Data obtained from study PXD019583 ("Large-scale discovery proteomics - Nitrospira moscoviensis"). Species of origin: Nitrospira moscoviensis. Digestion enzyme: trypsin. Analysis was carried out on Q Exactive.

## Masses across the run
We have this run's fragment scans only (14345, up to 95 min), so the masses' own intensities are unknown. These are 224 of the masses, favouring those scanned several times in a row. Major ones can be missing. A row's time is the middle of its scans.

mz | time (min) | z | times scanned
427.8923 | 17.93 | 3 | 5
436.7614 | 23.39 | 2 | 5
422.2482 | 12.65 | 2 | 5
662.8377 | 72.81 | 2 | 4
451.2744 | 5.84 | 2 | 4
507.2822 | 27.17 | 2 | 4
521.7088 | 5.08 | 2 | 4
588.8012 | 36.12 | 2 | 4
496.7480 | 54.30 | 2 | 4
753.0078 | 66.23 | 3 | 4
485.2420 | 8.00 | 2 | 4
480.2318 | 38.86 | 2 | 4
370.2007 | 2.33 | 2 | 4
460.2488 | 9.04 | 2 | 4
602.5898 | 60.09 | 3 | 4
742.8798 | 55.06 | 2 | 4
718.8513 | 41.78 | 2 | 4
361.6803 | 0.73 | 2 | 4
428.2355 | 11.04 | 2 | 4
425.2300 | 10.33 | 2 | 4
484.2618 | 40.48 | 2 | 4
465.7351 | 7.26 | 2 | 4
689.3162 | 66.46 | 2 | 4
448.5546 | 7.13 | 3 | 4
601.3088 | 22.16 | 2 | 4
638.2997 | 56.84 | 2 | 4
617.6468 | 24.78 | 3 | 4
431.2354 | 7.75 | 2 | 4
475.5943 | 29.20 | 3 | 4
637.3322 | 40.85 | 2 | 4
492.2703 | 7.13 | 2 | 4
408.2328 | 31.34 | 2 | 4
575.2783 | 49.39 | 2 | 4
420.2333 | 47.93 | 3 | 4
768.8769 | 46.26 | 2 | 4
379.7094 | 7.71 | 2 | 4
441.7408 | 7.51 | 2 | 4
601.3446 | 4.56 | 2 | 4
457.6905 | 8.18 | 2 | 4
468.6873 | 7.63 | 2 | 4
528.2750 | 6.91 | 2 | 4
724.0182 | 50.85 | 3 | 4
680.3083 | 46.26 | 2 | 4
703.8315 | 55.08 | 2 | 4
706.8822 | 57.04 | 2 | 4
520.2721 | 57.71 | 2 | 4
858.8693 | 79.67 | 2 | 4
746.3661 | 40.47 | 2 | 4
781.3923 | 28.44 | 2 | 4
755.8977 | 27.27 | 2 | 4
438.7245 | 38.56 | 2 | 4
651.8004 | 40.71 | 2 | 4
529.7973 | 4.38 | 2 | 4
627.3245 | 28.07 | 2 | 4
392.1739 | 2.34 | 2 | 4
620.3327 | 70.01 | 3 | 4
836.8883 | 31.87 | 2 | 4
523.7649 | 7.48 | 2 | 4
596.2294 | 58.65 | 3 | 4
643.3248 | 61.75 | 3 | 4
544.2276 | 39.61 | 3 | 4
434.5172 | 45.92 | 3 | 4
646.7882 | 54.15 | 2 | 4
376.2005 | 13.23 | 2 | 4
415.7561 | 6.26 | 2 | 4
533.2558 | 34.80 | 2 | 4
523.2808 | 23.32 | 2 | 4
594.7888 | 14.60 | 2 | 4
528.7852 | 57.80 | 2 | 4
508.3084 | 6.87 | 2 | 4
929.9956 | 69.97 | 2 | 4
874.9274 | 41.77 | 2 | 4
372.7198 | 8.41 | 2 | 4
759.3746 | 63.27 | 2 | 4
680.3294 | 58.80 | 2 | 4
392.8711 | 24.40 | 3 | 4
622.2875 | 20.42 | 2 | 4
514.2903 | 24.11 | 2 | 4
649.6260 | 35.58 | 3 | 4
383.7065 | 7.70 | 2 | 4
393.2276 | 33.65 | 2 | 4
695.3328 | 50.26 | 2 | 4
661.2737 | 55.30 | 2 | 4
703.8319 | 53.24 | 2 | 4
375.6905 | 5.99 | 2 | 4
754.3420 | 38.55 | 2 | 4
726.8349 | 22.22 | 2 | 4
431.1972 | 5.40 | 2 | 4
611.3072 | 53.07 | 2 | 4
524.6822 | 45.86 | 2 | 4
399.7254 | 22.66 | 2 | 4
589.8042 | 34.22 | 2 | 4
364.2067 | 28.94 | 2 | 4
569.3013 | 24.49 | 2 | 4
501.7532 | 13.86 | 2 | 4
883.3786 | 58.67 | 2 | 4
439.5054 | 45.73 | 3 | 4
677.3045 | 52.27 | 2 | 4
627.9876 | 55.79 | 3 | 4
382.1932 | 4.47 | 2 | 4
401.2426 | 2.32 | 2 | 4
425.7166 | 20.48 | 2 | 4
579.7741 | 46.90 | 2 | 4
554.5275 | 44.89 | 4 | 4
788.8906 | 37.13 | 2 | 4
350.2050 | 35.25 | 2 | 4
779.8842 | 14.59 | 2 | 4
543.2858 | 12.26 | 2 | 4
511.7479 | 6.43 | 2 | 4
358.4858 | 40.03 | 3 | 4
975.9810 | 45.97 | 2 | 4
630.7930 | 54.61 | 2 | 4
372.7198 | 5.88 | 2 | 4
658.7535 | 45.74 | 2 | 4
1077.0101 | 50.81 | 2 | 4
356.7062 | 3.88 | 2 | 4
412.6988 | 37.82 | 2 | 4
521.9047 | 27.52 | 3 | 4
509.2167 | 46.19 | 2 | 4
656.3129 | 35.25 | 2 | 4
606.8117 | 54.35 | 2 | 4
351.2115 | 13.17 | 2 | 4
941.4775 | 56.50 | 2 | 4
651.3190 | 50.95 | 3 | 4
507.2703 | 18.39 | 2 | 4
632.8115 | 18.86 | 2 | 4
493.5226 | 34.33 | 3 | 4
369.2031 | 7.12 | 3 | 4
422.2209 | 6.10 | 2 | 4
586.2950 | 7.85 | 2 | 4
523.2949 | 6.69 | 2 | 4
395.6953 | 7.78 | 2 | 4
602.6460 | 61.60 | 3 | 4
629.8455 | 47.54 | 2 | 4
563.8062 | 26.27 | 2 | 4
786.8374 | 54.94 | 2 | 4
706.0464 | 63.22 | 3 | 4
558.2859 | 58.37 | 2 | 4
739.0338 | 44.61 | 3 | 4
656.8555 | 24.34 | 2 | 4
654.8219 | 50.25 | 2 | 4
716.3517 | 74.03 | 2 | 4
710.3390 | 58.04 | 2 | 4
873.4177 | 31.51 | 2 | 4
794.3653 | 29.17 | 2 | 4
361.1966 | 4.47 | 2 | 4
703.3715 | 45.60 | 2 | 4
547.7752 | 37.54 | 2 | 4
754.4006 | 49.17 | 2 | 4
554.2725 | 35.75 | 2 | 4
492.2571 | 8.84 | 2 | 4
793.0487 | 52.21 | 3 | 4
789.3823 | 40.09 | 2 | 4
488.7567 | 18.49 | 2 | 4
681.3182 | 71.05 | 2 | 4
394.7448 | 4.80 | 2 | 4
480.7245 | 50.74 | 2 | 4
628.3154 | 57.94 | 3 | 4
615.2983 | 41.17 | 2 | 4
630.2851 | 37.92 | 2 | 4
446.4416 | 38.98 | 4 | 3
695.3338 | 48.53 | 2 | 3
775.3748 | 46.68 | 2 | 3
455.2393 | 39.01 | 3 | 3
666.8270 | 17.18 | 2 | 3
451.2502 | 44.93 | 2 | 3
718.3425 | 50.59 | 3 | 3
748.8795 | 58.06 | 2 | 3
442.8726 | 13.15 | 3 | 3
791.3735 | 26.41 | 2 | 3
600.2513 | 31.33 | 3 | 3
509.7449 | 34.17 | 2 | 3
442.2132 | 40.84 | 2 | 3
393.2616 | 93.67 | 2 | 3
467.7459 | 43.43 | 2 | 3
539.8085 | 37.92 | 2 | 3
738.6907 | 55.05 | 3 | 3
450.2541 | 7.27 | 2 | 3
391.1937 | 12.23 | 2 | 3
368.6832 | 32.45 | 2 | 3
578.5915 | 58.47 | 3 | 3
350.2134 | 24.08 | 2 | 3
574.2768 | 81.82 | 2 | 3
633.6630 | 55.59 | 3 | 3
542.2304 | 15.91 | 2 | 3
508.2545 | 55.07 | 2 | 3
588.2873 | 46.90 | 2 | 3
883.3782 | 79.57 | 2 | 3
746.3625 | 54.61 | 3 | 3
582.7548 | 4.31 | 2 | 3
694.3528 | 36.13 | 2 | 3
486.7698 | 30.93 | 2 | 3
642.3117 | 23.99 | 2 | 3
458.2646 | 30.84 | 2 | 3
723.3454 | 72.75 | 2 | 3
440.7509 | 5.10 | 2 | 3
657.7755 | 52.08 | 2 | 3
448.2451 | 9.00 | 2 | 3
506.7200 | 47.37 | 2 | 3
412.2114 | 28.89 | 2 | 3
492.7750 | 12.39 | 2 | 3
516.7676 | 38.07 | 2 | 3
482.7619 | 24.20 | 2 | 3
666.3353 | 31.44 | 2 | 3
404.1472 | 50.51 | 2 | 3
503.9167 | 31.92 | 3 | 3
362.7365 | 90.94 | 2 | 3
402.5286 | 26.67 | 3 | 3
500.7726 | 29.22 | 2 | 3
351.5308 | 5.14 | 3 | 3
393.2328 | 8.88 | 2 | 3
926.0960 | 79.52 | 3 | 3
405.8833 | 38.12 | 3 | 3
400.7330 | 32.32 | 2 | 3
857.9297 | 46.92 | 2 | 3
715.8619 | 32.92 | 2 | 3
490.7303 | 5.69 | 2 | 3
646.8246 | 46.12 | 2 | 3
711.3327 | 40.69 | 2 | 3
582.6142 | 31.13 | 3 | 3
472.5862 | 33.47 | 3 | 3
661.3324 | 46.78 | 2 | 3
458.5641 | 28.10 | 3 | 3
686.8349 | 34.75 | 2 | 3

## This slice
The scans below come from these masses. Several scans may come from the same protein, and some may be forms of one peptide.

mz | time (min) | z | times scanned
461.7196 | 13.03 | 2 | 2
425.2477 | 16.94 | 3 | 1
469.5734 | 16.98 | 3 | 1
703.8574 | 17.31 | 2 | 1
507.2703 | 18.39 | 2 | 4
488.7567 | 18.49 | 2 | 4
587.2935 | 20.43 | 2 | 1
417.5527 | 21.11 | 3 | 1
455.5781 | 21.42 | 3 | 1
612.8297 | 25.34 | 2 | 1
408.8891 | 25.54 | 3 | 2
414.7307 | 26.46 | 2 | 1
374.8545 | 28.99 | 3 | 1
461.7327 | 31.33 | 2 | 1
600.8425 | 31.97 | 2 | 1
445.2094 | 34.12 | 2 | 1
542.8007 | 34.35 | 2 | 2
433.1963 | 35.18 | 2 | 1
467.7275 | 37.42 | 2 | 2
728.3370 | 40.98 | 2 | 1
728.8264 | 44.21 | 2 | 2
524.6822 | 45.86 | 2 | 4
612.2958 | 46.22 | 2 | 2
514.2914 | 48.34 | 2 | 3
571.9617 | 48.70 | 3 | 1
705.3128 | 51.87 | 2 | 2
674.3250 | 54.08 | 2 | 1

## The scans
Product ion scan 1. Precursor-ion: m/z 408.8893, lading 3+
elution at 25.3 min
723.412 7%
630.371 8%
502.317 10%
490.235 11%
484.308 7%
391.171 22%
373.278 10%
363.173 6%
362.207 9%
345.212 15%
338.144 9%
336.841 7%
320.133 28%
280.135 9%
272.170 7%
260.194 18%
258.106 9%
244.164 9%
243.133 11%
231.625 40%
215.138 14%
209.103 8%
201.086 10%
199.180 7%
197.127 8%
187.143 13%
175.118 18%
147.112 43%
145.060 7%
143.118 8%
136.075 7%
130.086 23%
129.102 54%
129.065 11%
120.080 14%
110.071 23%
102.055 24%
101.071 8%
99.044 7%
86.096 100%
Putative IDs: {"EAHAVSGAELIK": 0.99}
Peak assignments:
86.096  imm(L/I)
101.071  internal GA-CO
102.055  a1
110.071  imm(H)
129.065  internal GA
129.102  y1-H2O
130.086  y1-NH3
145.060  internal SG
147.112  y1
187.143  y3²⁺
201.086  b2
209.103  internal AH
215.138  internal EL-CO
243.133  internal EL
258.106  internal GAE
260.194  y2
320.133  b3-H2O
338.144  b3
373.278  y3
391.171  b4-H2O
484.308  y4-H2O
490.235  b5-H2O
502.317  y4
630.371  y6

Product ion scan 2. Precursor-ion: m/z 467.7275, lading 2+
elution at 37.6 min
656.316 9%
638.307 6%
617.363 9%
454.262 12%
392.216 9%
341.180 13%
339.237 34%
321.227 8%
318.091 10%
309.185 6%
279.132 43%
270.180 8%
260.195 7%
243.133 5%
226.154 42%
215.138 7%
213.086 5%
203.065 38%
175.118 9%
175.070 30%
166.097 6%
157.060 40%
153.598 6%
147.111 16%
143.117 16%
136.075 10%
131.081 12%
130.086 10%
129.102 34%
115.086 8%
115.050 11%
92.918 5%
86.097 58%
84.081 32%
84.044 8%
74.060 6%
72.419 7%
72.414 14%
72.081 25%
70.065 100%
Putative IDs: {"SDDPKLPY": 0.90}
Peak assignments:
70.065  imm(P)
84.081  imm(K-NH3)
86.097  imm(L/I)
136.075  imm(Y)
175.070  a2
203.065  b2
213.086  internal DP
226.154  internal PK
279.132  y2
309.185  y5²⁺
318.091  b3
339.237  internal PKL
341.180  internal DPK
392.216  y3
454.262  internal DPKL
617.363  y5
638.307  b6-H2O
656.316  b6

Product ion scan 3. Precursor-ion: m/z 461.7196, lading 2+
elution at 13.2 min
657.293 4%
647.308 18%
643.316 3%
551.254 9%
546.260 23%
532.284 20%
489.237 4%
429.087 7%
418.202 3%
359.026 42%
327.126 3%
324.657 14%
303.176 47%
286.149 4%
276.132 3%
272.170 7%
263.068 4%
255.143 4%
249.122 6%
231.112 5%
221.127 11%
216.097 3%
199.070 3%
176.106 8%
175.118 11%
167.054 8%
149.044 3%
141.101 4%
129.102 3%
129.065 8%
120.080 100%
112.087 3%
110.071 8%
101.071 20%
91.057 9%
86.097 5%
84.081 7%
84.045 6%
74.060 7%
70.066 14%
Putative IDs: {"GAFTGADQR": 0.99}
Peak assignments:
74.060  imm(T)
84.045  imm(Q-NH3)
101.071  a2
112.087  imm(R-NH3)
120.080  imm(F)
129.065  b2
175.118  y1
221.127  internal FT-CO
231.112  internal FT-H2O
249.122  internal FT
276.132  b3
286.149  y2-NH3
303.176  y2
418.202  y3
489.237  y4
546.260  y5
647.308  y6

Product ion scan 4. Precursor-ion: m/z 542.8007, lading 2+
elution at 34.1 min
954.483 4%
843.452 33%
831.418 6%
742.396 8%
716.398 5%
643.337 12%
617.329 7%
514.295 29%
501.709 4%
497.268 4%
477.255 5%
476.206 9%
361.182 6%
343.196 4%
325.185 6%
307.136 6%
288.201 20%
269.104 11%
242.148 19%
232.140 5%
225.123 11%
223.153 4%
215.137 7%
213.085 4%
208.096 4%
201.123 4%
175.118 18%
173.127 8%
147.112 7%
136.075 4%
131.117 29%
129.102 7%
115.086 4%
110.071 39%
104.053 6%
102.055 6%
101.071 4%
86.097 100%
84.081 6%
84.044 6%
Putative IDs: {"LQTVEPEIR": 0.99}
Peak assignments:
84.044  imm(E-H2O)
86.097  imm(L/I)
101.071  imm(Q)
102.055  imm(E)
173.127  internal TV-CO
175.118  y1
201.123  internal TV
225.123  b2-NH3
242.148  b2
288.201  y2
325.185  b3-H2O
343.196  b3
477.255  y8-H2O²⁺
497.268  y4-NH3
514.295  y4
643.337  y5
843.452  y7
954.483  y8-NH3

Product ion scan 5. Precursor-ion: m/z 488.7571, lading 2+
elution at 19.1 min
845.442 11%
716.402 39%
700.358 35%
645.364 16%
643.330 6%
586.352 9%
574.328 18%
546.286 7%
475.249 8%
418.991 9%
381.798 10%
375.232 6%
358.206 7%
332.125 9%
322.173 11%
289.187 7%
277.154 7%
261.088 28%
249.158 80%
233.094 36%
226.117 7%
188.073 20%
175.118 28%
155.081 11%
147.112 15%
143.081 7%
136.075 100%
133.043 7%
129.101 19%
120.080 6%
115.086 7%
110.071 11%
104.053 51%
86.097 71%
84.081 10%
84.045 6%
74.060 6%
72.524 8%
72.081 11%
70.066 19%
Putative IDs: {"YIGPAGEAAK": 0.99}
Peak assignments:
70.066  imm(P)
84.045  imm(E-H2O)
84.081  imm(K-NH3)
86.097  imm(L/I)
115.086  internal AA-CO
129.101  y1-H2O
136.075  imm(Y)
143.081  internal AA
147.112  y1
155.081  internal GP
226.117  internal GPA
249.158  a2
277.154  b2
289.187  y3
322.173  y7²⁺
475.249  y5
546.286  y6
700.358  y8
Probably mixed in: MEAAAQSLR/2 at m/z 488.75, with y1 175.118, b2 261.088, b3 332.125, y3 375.232, y5 574.328, y6 645.364, y7 716.402, y8 845.442

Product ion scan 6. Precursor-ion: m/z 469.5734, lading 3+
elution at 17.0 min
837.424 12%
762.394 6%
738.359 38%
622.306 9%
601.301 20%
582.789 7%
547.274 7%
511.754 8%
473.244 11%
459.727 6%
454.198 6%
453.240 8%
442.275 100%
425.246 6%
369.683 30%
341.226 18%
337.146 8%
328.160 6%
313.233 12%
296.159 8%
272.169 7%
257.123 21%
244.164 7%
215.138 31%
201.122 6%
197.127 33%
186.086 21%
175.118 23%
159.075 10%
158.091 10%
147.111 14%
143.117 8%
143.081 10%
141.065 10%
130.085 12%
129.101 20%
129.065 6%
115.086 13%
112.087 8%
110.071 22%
Putative IDs: {"ELAANAVHQNSPR": 0.99}
Peak assignments:
110.071  imm(H)
112.087  imm(R-NH3)
158.091  y1-NH3
175.118  y1
215.138  a2
257.123  internal AAN
272.169  y2
296.159  b3-H2O
328.160  internal AANA
369.683  y6²⁺
473.244  y4
511.754  y9²⁺
547.274  y10²⁺
582.789  y11²⁺
601.301  y5
738.359  y6
837.424  y7

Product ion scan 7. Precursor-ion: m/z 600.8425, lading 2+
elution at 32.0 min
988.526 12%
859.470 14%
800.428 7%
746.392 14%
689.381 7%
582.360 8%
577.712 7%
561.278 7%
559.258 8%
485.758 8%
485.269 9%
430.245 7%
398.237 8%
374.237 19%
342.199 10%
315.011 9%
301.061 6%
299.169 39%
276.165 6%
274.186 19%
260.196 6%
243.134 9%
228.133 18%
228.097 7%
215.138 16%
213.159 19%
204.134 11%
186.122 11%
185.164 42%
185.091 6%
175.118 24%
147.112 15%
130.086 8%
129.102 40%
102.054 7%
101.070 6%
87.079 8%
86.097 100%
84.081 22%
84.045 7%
Putative IDs: {"LVELGKGELDK": 0.99}
Peak assignments:
84.045  imm(E-H2O)
84.081  imm(K-NH3)
86.097  imm(L/I)
102.054  imm(E)
129.102  y1-H2O
130.086  y1-NH3
147.112  y1
185.164  a2
186.122  internal GK
213.159  b2
215.138  internal EL-CO
243.134  internal EL
342.199  b3
430.245  y8²⁺
485.758  y9-H2O²⁺
561.278  y5
689.381  y6
746.392  y7
988.526  y9

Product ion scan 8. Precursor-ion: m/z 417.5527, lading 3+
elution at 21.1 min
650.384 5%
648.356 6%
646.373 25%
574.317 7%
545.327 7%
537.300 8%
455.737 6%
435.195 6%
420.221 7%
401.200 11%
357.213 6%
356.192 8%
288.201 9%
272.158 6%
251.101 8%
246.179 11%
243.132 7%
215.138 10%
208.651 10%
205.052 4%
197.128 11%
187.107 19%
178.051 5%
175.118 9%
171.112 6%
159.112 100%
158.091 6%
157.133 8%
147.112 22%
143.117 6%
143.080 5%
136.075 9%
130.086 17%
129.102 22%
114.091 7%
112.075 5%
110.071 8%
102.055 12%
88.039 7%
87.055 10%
Putative IDs: {"DYRVEGDLRK": 0.90}
Peak assignments:
88.039  a1
102.055  imm(E)
129.102  y1-H2O
130.086  y1-NH3
136.075  imm(Y)
147.112  y1
208.651  y3²⁺
251.101  a2
435.195  b3

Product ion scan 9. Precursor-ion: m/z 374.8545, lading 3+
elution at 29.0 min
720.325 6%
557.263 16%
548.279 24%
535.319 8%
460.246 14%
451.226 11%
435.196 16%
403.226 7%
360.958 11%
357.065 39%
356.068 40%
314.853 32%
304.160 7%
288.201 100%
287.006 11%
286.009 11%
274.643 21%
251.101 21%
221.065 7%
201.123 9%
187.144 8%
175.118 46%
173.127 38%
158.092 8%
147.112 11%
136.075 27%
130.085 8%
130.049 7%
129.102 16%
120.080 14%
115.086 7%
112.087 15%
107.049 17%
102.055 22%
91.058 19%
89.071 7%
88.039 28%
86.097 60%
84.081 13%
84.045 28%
Putative IDs: {"DYRVEGDLR": 0.99}
Peak assignments:
84.045  imm(E-H2O)
86.097  imm(L/I)
88.039  a1
102.055  imm(E)
112.087  imm(R-NH3)
136.075  imm(Y)
158.092  y1-NH3
175.118  y1
251.101  a2
288.201  y2
403.226  y3
435.196  b3
460.246  y4
548.279  internal YRVE
720.325  b6

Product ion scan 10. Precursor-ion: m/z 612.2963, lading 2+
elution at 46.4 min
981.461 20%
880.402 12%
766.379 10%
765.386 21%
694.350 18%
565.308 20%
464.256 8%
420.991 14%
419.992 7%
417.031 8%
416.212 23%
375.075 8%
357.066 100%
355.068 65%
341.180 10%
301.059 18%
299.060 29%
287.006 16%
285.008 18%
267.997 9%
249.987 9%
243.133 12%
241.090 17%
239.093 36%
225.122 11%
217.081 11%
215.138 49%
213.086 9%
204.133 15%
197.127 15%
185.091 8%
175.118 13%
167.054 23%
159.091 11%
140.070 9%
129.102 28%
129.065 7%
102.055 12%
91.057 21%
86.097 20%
Putative IDs: {"ELTDAETAAFR": 0.99}
Peak assignments:
86.097  imm(L/I)
102.055  a1
175.118  y1
215.138  a2
225.122  b2-H2O
243.133  b2
464.256  y4
565.308  y5
694.350  y6
765.386  y7
981.461  y9

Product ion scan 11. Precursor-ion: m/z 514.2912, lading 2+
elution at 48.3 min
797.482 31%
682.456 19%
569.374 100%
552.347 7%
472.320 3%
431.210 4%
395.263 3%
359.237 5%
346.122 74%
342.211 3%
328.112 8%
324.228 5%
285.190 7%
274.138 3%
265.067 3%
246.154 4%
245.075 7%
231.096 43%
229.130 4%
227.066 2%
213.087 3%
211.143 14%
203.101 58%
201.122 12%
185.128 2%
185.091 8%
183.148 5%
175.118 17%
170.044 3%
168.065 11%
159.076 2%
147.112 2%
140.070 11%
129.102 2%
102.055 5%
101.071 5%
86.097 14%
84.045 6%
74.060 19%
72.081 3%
Putative IDs: {"TEDIPLIAR": 0.99}
Peak assignments:
74.060  a1
84.045  imm(E-H2O)
86.097  imm(L/I)
102.055  imm(E)
175.118  y1
183.148  internal IP-CO
185.128  internal IA
203.101  a2
211.143  internal IP
213.087  b2-H2O
227.066  internal ED-H2O
229.130  y2-NH3
231.096  b2
245.075  internal ED
246.154  y2
285.190  y5²⁺
324.228  internal IPL
328.112  b3-H2O
342.211  y3-NH3
346.122  b3
359.237  y3
395.263  internal PLIA
472.320  y4
552.347  y5-NH3
569.374  y5
682.456  y6
797.482  y7

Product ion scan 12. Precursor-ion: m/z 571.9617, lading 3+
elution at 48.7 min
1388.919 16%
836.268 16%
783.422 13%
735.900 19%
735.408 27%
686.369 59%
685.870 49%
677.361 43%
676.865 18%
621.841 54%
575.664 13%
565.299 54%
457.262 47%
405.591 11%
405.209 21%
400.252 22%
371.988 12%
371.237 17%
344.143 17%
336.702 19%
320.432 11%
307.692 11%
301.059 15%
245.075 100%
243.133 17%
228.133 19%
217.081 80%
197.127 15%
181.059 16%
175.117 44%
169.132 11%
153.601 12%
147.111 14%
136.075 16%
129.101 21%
Putative IDs: {"DEVQLTDIEGRPVSR": 0.99}
Peak assignments:
169.132  internal PV-CO
175.117  y1
197.127  internal PV
217.081  a2
228.133  internal VQ
243.133  internal IE
245.075  b2
307.692  y5²⁺
344.143  b3
457.262  y8²⁺
565.299  y10²⁺
621.841  y11²⁺
676.865  y12-H2O²⁺
677.361  y12-NH3²⁺
685.870  y12²⁺
686.369  y12²⁺+i
735.408  y13²⁺

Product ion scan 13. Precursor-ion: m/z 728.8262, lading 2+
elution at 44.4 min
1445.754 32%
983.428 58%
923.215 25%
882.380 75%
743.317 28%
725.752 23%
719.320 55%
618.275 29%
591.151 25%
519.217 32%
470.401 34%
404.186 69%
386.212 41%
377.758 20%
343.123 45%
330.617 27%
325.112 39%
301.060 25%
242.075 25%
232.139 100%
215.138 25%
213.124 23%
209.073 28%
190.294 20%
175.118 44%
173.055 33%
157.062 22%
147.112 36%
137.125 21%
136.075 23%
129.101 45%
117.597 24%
Putative IDs: {"DGSTLTYTVN[Deamidated]GDGR": 0.99}
Peak assignments:
136.075  imm(Y)
173.055  b2
175.118  y1
215.138  internal TL
232.139  y2
242.075  b3-H2O
343.123  b4-H2O
404.186  y4
519.217  y5
618.275  y6
719.320  y7
882.380  y8
983.428  y9

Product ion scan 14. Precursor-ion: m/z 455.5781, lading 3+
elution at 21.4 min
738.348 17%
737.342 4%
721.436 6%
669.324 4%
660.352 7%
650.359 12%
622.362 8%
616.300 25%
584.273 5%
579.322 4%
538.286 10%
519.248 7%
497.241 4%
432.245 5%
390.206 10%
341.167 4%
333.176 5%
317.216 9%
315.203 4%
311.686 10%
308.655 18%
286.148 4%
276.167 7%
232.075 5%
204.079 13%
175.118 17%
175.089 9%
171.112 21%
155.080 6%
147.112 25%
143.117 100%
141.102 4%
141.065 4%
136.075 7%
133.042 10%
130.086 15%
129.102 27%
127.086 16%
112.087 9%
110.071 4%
Putative IDs: {"APDRPIVPESQR": 0.90}
Peak assignments:
112.087  imm(R-NH3)
141.102  a2
175.118  y1
286.148  y2-NH3
308.655  y5²⁺
390.206  y3
519.248  y4
616.300  y5
622.362  a6
650.359  b6

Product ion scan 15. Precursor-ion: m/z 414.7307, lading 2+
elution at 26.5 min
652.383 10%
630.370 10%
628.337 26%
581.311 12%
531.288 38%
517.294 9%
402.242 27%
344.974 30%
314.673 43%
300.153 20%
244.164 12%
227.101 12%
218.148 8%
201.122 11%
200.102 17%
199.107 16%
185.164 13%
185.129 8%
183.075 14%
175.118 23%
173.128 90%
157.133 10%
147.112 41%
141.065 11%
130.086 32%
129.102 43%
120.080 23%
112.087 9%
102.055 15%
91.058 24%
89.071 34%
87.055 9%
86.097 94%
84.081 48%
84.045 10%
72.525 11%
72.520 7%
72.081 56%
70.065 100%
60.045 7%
Putative IDs: {"LSPENLR": 0.35, "SLPEINR": 0.25}
The fragments do not clearly separate these candidates.
Peak assignments under the best match:
60.045  imm(S)
70.065  imm(P)
84.045  imm(E-H2O)
86.097  imm(L/I)
87.055  imm(N)
102.055  imm(E)
112.087  imm(R-NH3)
173.128  a2
175.118  y1
199.107  internal PE-CO
201.122  b2
227.101  internal PE
314.673  y5²⁺
402.242  y3
531.288  y4
628.337  y5

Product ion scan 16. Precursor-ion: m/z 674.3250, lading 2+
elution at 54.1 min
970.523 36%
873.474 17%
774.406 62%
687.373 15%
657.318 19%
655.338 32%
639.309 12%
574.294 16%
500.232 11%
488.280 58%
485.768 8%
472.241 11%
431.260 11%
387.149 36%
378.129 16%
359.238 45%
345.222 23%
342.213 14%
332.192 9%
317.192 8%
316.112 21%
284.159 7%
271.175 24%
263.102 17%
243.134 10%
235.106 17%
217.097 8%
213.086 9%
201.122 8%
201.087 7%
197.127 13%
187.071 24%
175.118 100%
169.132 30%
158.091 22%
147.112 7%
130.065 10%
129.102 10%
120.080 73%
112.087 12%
Putative IDs: {"FDDPVSLQEAAR": 0.99}
Peak assignments:
112.087  imm(R-NH3)
120.080  imm(F)
158.091  y1-NH3
169.132  internal PV-CO
175.118  y1
197.127  internal PV
201.087  internal EA
201.122  internal SL
213.086  internal DP
235.106  a2
263.102  b2
284.159  internal PVS
317.192  y3
378.129  b3
485.768  y9²⁺
574.294  y5
687.373  y6
774.406  y7
873.474  y8
970.523  y9

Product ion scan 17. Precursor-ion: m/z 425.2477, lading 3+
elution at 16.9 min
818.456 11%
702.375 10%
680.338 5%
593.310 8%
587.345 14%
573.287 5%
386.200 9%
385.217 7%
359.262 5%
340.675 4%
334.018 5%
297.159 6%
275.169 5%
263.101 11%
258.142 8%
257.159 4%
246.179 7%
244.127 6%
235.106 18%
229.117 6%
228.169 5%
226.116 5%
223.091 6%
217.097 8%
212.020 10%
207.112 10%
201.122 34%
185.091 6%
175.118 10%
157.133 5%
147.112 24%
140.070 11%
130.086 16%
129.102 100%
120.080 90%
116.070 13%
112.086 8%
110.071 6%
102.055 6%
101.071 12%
Putative IDs: {"VKDLSEDKIVK": 0.90}
Peak assignments:
102.055  imm(E)
129.102  y1-H2O
130.086  y1-NH3
147.112  y1
228.169  b2
246.179  y2
359.262  y3
818.456  y7

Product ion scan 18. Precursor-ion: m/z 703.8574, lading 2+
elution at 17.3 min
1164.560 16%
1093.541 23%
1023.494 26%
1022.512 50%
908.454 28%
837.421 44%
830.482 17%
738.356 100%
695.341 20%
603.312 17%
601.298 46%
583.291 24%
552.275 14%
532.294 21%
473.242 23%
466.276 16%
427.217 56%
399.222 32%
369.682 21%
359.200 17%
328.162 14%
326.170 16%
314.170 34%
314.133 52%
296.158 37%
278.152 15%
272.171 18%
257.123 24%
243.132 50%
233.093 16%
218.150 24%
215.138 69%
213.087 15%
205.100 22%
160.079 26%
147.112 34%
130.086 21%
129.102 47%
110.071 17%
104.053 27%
Same neutral mass as scan 6, in a different charge state and at about the same time. Recurring here: scan 6's y2, y4, y5, y6, y6²⁺ and y7.
Putative IDs: {"ELAANAVHQNSPR": 0.99}
Peak assignments:
110.071  imm(H)
215.138  a2
243.132  b2
257.123  internal AAN
272.171  y2
296.158  b3-H2O
314.170  b3
359.200  y3
369.682  y6²⁺
473.242  y4
552.275  b6-H2O
583.291  y5-H2O
601.298  y5
695.341  precursor-NH3²⁺
738.356  y6
837.421  y7
908.454  y8
1022.512  y9
1093.541  y10
1164.560  y11

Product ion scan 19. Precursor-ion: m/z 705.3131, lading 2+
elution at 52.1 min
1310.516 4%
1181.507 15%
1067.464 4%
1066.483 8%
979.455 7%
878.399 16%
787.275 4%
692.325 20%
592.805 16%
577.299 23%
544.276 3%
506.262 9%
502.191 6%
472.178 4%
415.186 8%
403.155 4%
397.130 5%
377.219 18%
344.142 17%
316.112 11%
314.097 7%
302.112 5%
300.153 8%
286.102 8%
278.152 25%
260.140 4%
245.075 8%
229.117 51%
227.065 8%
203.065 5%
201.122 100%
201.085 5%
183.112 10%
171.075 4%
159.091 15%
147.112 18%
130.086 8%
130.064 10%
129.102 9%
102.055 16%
Putative IDs: {"VEDSTWDAEVMK": 0.99}
Peak assignments:
102.055  imm(E)
129.102  y1-H2O
130.086  y1-NH3
147.112  y1
159.091  imm(W)
201.085  internal AE
201.122  a2
203.065  internal DS
227.065  internal ED-H2O
229.117  b2
245.075  internal ED
260.140  y2-H2O
278.152  y2
300.153  internal AEV
302.112  internal WD
316.112  internal DAE
344.142  b3
377.219  y3
502.191  internal WDAE
506.262  y4
577.299  y5
692.325  y6
878.399  y7
979.455  y8
1066.483  y9
1181.507  y10

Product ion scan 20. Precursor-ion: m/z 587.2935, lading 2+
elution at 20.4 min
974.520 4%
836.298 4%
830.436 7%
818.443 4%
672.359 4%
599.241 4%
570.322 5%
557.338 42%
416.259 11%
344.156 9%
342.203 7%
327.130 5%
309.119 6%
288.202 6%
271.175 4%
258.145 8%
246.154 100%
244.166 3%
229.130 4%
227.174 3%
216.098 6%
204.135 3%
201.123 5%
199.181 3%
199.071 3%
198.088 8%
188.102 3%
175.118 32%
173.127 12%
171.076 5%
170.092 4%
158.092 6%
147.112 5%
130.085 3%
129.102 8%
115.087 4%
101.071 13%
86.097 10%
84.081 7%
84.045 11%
Putative IDs: {"QSQGTDPTALR": 0.99}
Peak assignments:
84.045  imm(Q-NH3)
86.097  imm(L/I)
101.071  a1
158.092  y1-NH3
175.118  y1
188.102  a2
198.088  b2-H2O
199.071  b2-NH3
216.098  b2
271.175  y2-NH3
288.202  y2
327.130  b3-NH3
344.156  b3
557.338  y5
599.241  b6-H2O
672.359  y6
830.436  y8

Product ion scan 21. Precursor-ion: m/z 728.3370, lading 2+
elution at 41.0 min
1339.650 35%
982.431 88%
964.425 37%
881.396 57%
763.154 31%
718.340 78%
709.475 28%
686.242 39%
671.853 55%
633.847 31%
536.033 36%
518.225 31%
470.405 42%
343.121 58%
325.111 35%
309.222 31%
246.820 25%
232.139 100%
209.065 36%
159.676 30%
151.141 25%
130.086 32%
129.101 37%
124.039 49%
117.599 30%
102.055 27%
Relative to scan 13, this peptide measures about 0.98 Da lighter. Shared peaks include scan 13's y2. Shifted by that mass: that scan's y7 to 718.340, y8 to 881.396.
Putative IDs: {"DGSTLTYTVNGDGR": 0.90}
Peak assignments:
232.139  y2
343.121  b4-H2O
518.225  y5
718.340  y7
881.396  y8

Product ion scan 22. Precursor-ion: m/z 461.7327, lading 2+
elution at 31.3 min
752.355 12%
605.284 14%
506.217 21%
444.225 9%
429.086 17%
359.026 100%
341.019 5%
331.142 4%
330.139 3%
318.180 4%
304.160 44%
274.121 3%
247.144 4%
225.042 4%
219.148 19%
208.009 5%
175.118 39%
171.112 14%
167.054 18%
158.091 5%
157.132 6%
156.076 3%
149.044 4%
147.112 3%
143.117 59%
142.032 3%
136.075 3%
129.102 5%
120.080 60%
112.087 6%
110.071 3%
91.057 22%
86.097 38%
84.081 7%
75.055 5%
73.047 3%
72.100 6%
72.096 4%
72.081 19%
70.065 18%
Putative IDs: {"GIFVSDER": 0.99}
Peak assignments:
72.081  imm(V)
86.097  imm(L/I)
112.087  imm(R-NH3)
120.080  imm(F)
143.117  a2
158.091  y1-NH3
171.112  b2
175.118  y1
219.148  internal FV-CO
247.144  internal FV
304.160  y2
318.180  b3
506.217  y4
605.284  y5
752.355  y6

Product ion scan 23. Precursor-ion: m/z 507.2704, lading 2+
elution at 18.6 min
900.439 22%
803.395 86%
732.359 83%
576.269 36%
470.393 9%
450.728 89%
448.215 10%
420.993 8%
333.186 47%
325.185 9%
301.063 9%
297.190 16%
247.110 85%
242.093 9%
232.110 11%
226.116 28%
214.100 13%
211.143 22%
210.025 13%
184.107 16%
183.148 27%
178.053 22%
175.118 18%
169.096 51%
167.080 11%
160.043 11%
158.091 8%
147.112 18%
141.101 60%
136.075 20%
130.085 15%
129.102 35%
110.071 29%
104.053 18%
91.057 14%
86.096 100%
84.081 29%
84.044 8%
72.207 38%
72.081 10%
Putative IDs: {"IPAGVQDGTR": 0.99}
Peak assignments:
72.081  imm(V)
84.044  imm(Q-NH3)
86.096  imm(L/I)
141.101  internal PA-CO
158.091  y1-NH3
169.096  internal PA
175.118  y1
183.148  a2
211.143  b2
226.116  internal PAG
325.185  internal PAGV
333.186  y3
448.215  y4
450.728  y9²⁺
576.269  y5
732.359  y7
803.395  y8

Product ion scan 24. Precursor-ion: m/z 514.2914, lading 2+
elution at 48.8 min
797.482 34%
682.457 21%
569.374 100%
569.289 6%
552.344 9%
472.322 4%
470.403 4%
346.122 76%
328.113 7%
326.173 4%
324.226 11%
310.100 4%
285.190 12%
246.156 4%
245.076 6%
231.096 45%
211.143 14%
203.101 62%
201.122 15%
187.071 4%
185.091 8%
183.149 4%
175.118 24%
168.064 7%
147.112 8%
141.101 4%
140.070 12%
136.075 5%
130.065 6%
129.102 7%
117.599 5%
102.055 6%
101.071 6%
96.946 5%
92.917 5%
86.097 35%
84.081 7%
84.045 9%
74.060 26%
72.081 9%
Same precursor as scan 11 and at about the same time. Shared peaks include that scan's b3, y1, y2, y4, y5, y5²⁺, y6 and y7.
Putative IDs: {"TEDIPLIAR": 0.99}
Peak assignments:
74.060  a1
84.045  imm(E-H2O)
86.097  imm(L/I)
102.055  imm(E)
175.118  y1
183.149  internal IP-CO
203.101  a2
211.143  internal IP
231.096  b2
245.076  internal ED
246.156  y2
285.190  y5²⁺
324.226  internal IPL
328.113  b3-H2O
346.122  b3
472.322  y4
552.344  y5-NH3
569.374  y5
682.457  y6
797.482  y7

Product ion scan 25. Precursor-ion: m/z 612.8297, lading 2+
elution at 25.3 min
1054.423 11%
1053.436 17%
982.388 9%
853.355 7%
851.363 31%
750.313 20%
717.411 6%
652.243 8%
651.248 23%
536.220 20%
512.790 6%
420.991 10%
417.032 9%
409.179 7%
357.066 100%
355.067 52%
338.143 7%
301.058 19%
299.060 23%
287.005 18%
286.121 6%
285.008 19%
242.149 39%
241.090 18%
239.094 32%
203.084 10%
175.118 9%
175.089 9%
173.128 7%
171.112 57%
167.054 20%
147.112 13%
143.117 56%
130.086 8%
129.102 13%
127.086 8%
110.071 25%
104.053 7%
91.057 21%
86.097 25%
Putative IDs: {"EAHAVSGAELIK": 0.90}
Peak assignments:
86.097  imm(L/I)
110.071  imm(H)
129.102  y1-H2O
130.086  y1-NH3
147.112  y1
338.143  b3
409.179  b4
512.790  y10²⁺
717.411  y7

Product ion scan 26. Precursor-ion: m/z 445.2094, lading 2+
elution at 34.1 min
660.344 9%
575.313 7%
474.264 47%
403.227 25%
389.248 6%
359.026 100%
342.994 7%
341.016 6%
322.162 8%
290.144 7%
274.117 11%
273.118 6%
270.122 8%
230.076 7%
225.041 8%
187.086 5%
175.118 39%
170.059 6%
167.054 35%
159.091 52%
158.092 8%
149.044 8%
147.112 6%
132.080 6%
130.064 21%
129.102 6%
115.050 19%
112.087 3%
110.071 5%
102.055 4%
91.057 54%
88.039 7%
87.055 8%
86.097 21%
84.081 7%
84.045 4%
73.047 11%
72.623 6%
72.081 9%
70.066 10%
Putative IDs: {"GGDWALDR": 0.99}
Peak assignments:
86.097  imm(L/I)
87.055  a2
88.039  imm(D)
112.087  imm(R-NH3)
115.050  b2
158.092  y1-NH3
159.091  imm(W)
175.118  y1
230.076  b3
273.118  y2-NH3
290.144  y2
322.162  y5-NH3²⁺
403.227  y3
474.264  y4
660.344  y5

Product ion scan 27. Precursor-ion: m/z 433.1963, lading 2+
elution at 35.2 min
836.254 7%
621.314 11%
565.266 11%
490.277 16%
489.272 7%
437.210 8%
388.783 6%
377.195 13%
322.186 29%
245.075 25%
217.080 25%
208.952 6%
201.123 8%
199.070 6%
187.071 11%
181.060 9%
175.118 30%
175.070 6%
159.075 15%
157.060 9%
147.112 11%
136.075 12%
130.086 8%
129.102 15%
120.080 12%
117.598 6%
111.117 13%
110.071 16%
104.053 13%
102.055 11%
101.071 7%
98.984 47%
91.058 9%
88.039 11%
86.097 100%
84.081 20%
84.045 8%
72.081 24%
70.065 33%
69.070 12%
Putative IDs: {"DEMLAMR": 0.95}
Peak assignments:
84.045  imm(E-H2O)
86.097  imm(L/I)
88.039  a1
102.055  imm(E)
104.053  imm(M)
175.118  y1
217.080  a2
245.075  b2
377.195  y3
490.277  y4
621.314  y5

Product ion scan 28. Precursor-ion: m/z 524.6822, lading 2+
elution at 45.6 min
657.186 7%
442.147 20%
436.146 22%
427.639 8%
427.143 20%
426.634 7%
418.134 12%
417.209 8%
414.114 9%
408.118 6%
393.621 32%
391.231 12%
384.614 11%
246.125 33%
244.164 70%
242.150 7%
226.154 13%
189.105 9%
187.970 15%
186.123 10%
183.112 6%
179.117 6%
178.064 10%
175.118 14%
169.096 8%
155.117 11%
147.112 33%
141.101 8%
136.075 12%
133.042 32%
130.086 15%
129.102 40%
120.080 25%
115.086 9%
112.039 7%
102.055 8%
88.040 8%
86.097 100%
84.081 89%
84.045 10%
Putative IDs: not identified

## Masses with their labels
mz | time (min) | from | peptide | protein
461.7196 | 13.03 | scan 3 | GAFTGADQR | nifA
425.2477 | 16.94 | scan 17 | VKDLSEDKIVK | rpsM
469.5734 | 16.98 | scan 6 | ELAANAVHQNSPR | Sigma-54 dependent transcriptional regulator (A0A0K2GHD4)
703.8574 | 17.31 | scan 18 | ELAANAVHQNSPR | Sigma-54 dependent transcriptional regulator (A0A0K2GHD4)
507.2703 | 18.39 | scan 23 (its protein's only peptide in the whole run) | IPAGVQDGTR | dnaJ (rests on one peptide)
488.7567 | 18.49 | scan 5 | YIGPAGEAAK | Putative 3-hydroxyisobutyrate dehydrogenase (A0A0K2GCR0)
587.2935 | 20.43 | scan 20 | QSQGTDPTALR | Putative Permease, YjgP/YjgQ family (A0A0K2GBN2)
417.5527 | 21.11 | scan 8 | DYRVEGDLRK | rpsM
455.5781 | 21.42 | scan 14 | APDRPIVPESQR | rfaEb
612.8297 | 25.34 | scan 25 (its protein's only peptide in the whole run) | EAHAVSGAELIK | Pentapeptide repeat-containing protein (A0A0K2G9W8) (rests on one peptide)
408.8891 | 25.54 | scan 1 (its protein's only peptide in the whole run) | EAHAVSGAELIK | Pentapeptide repeat-containing protein (A0A0K2G9W8) (rests on one peptide)
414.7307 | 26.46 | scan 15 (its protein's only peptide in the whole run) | LSPENLR (only a guess) | histidine kinase (A0A0K2G6M1), if the peptide is right (rests on one peptide)
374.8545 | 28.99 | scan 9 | DYRVEGDLR | rpsM
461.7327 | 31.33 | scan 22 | GIFVSDER | Putative Permease, YjgP/YjgQ family (A0A0K2GBN2)
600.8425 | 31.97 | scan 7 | LVELGKGELDK | Putative 3-hydroxyisobutyrate dehydrogenase (A0A0K2GCR0)
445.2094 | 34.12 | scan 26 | GGDWALDR | rfaEb
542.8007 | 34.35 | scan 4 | LQTVEPEIR | Polymerase nucleotidyl transferase domain-containing protein (A0A0K2GGN2)
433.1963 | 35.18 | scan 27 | DEMLAMR | histidine kinase (A0A0K2GGD8)
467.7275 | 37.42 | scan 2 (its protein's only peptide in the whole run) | SDDPKLPY | DUF3209 domain-containing protein (A0A0K2GAP3) (rests on one peptide)
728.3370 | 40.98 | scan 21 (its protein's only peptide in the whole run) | DGSTLTYTVNGDGR | Lipoprotein (A0A0K2GBP1) (rests on one peptide)
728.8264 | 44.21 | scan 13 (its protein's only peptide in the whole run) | DGSTLTYTVN[Deamidated]GDGR | Lipoprotein (A0A0K2GBP1) (rests on one peptide)
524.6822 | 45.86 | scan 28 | unlabelled | -
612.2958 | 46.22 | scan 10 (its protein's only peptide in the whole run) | ELTDAETAAFR | pstS (rests on one peptide)
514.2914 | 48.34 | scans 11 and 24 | TEDIPLIAR | Sigma54 dependent transcriptional regulator (A0A0K2GIZ2)
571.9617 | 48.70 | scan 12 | DEVQLTDIEGRPVSR | glmS
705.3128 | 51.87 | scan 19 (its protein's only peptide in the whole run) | VEDSTWDAEVMK | trxA (rests on one peptide)
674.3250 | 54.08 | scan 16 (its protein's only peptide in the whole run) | FDDPVSLQEAAR | Uncharacterized protein (A0A0K2G707) (rests on one peptide)

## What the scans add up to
- Scans 5 and 7: 2 peptides of Putative 3-hydroxyisobutyrate dehydrogenase (NITMOv2_2331, A0A0K2GCR0). These scans cover residues 165-174 and 273-283 of its 296 residues.
- Scans 8, 9 and 17: 3 peptides of Small ribosomal subunit protein uS13 (rpsM, A0A0K2G9N0). These scans cover residues 45-55 and 63-72 of its 130 residues.
- Scans 14 and 26: 2 peptides of D-glycero-beta-D-manno-heptose 1-phosphate adenylyltransferase (rfaEb, A0A0K2GK64). These scans cover residues 69-80 and 116-123 of its 160 residues.
- Scans 20 and 22: 2 peptides of Putative Permease, YjgP/YjgQ family (NITMOv2_1859, A0A0K2GBN2). These scans cover residues 175-182 and 262-272 of its 363 residues.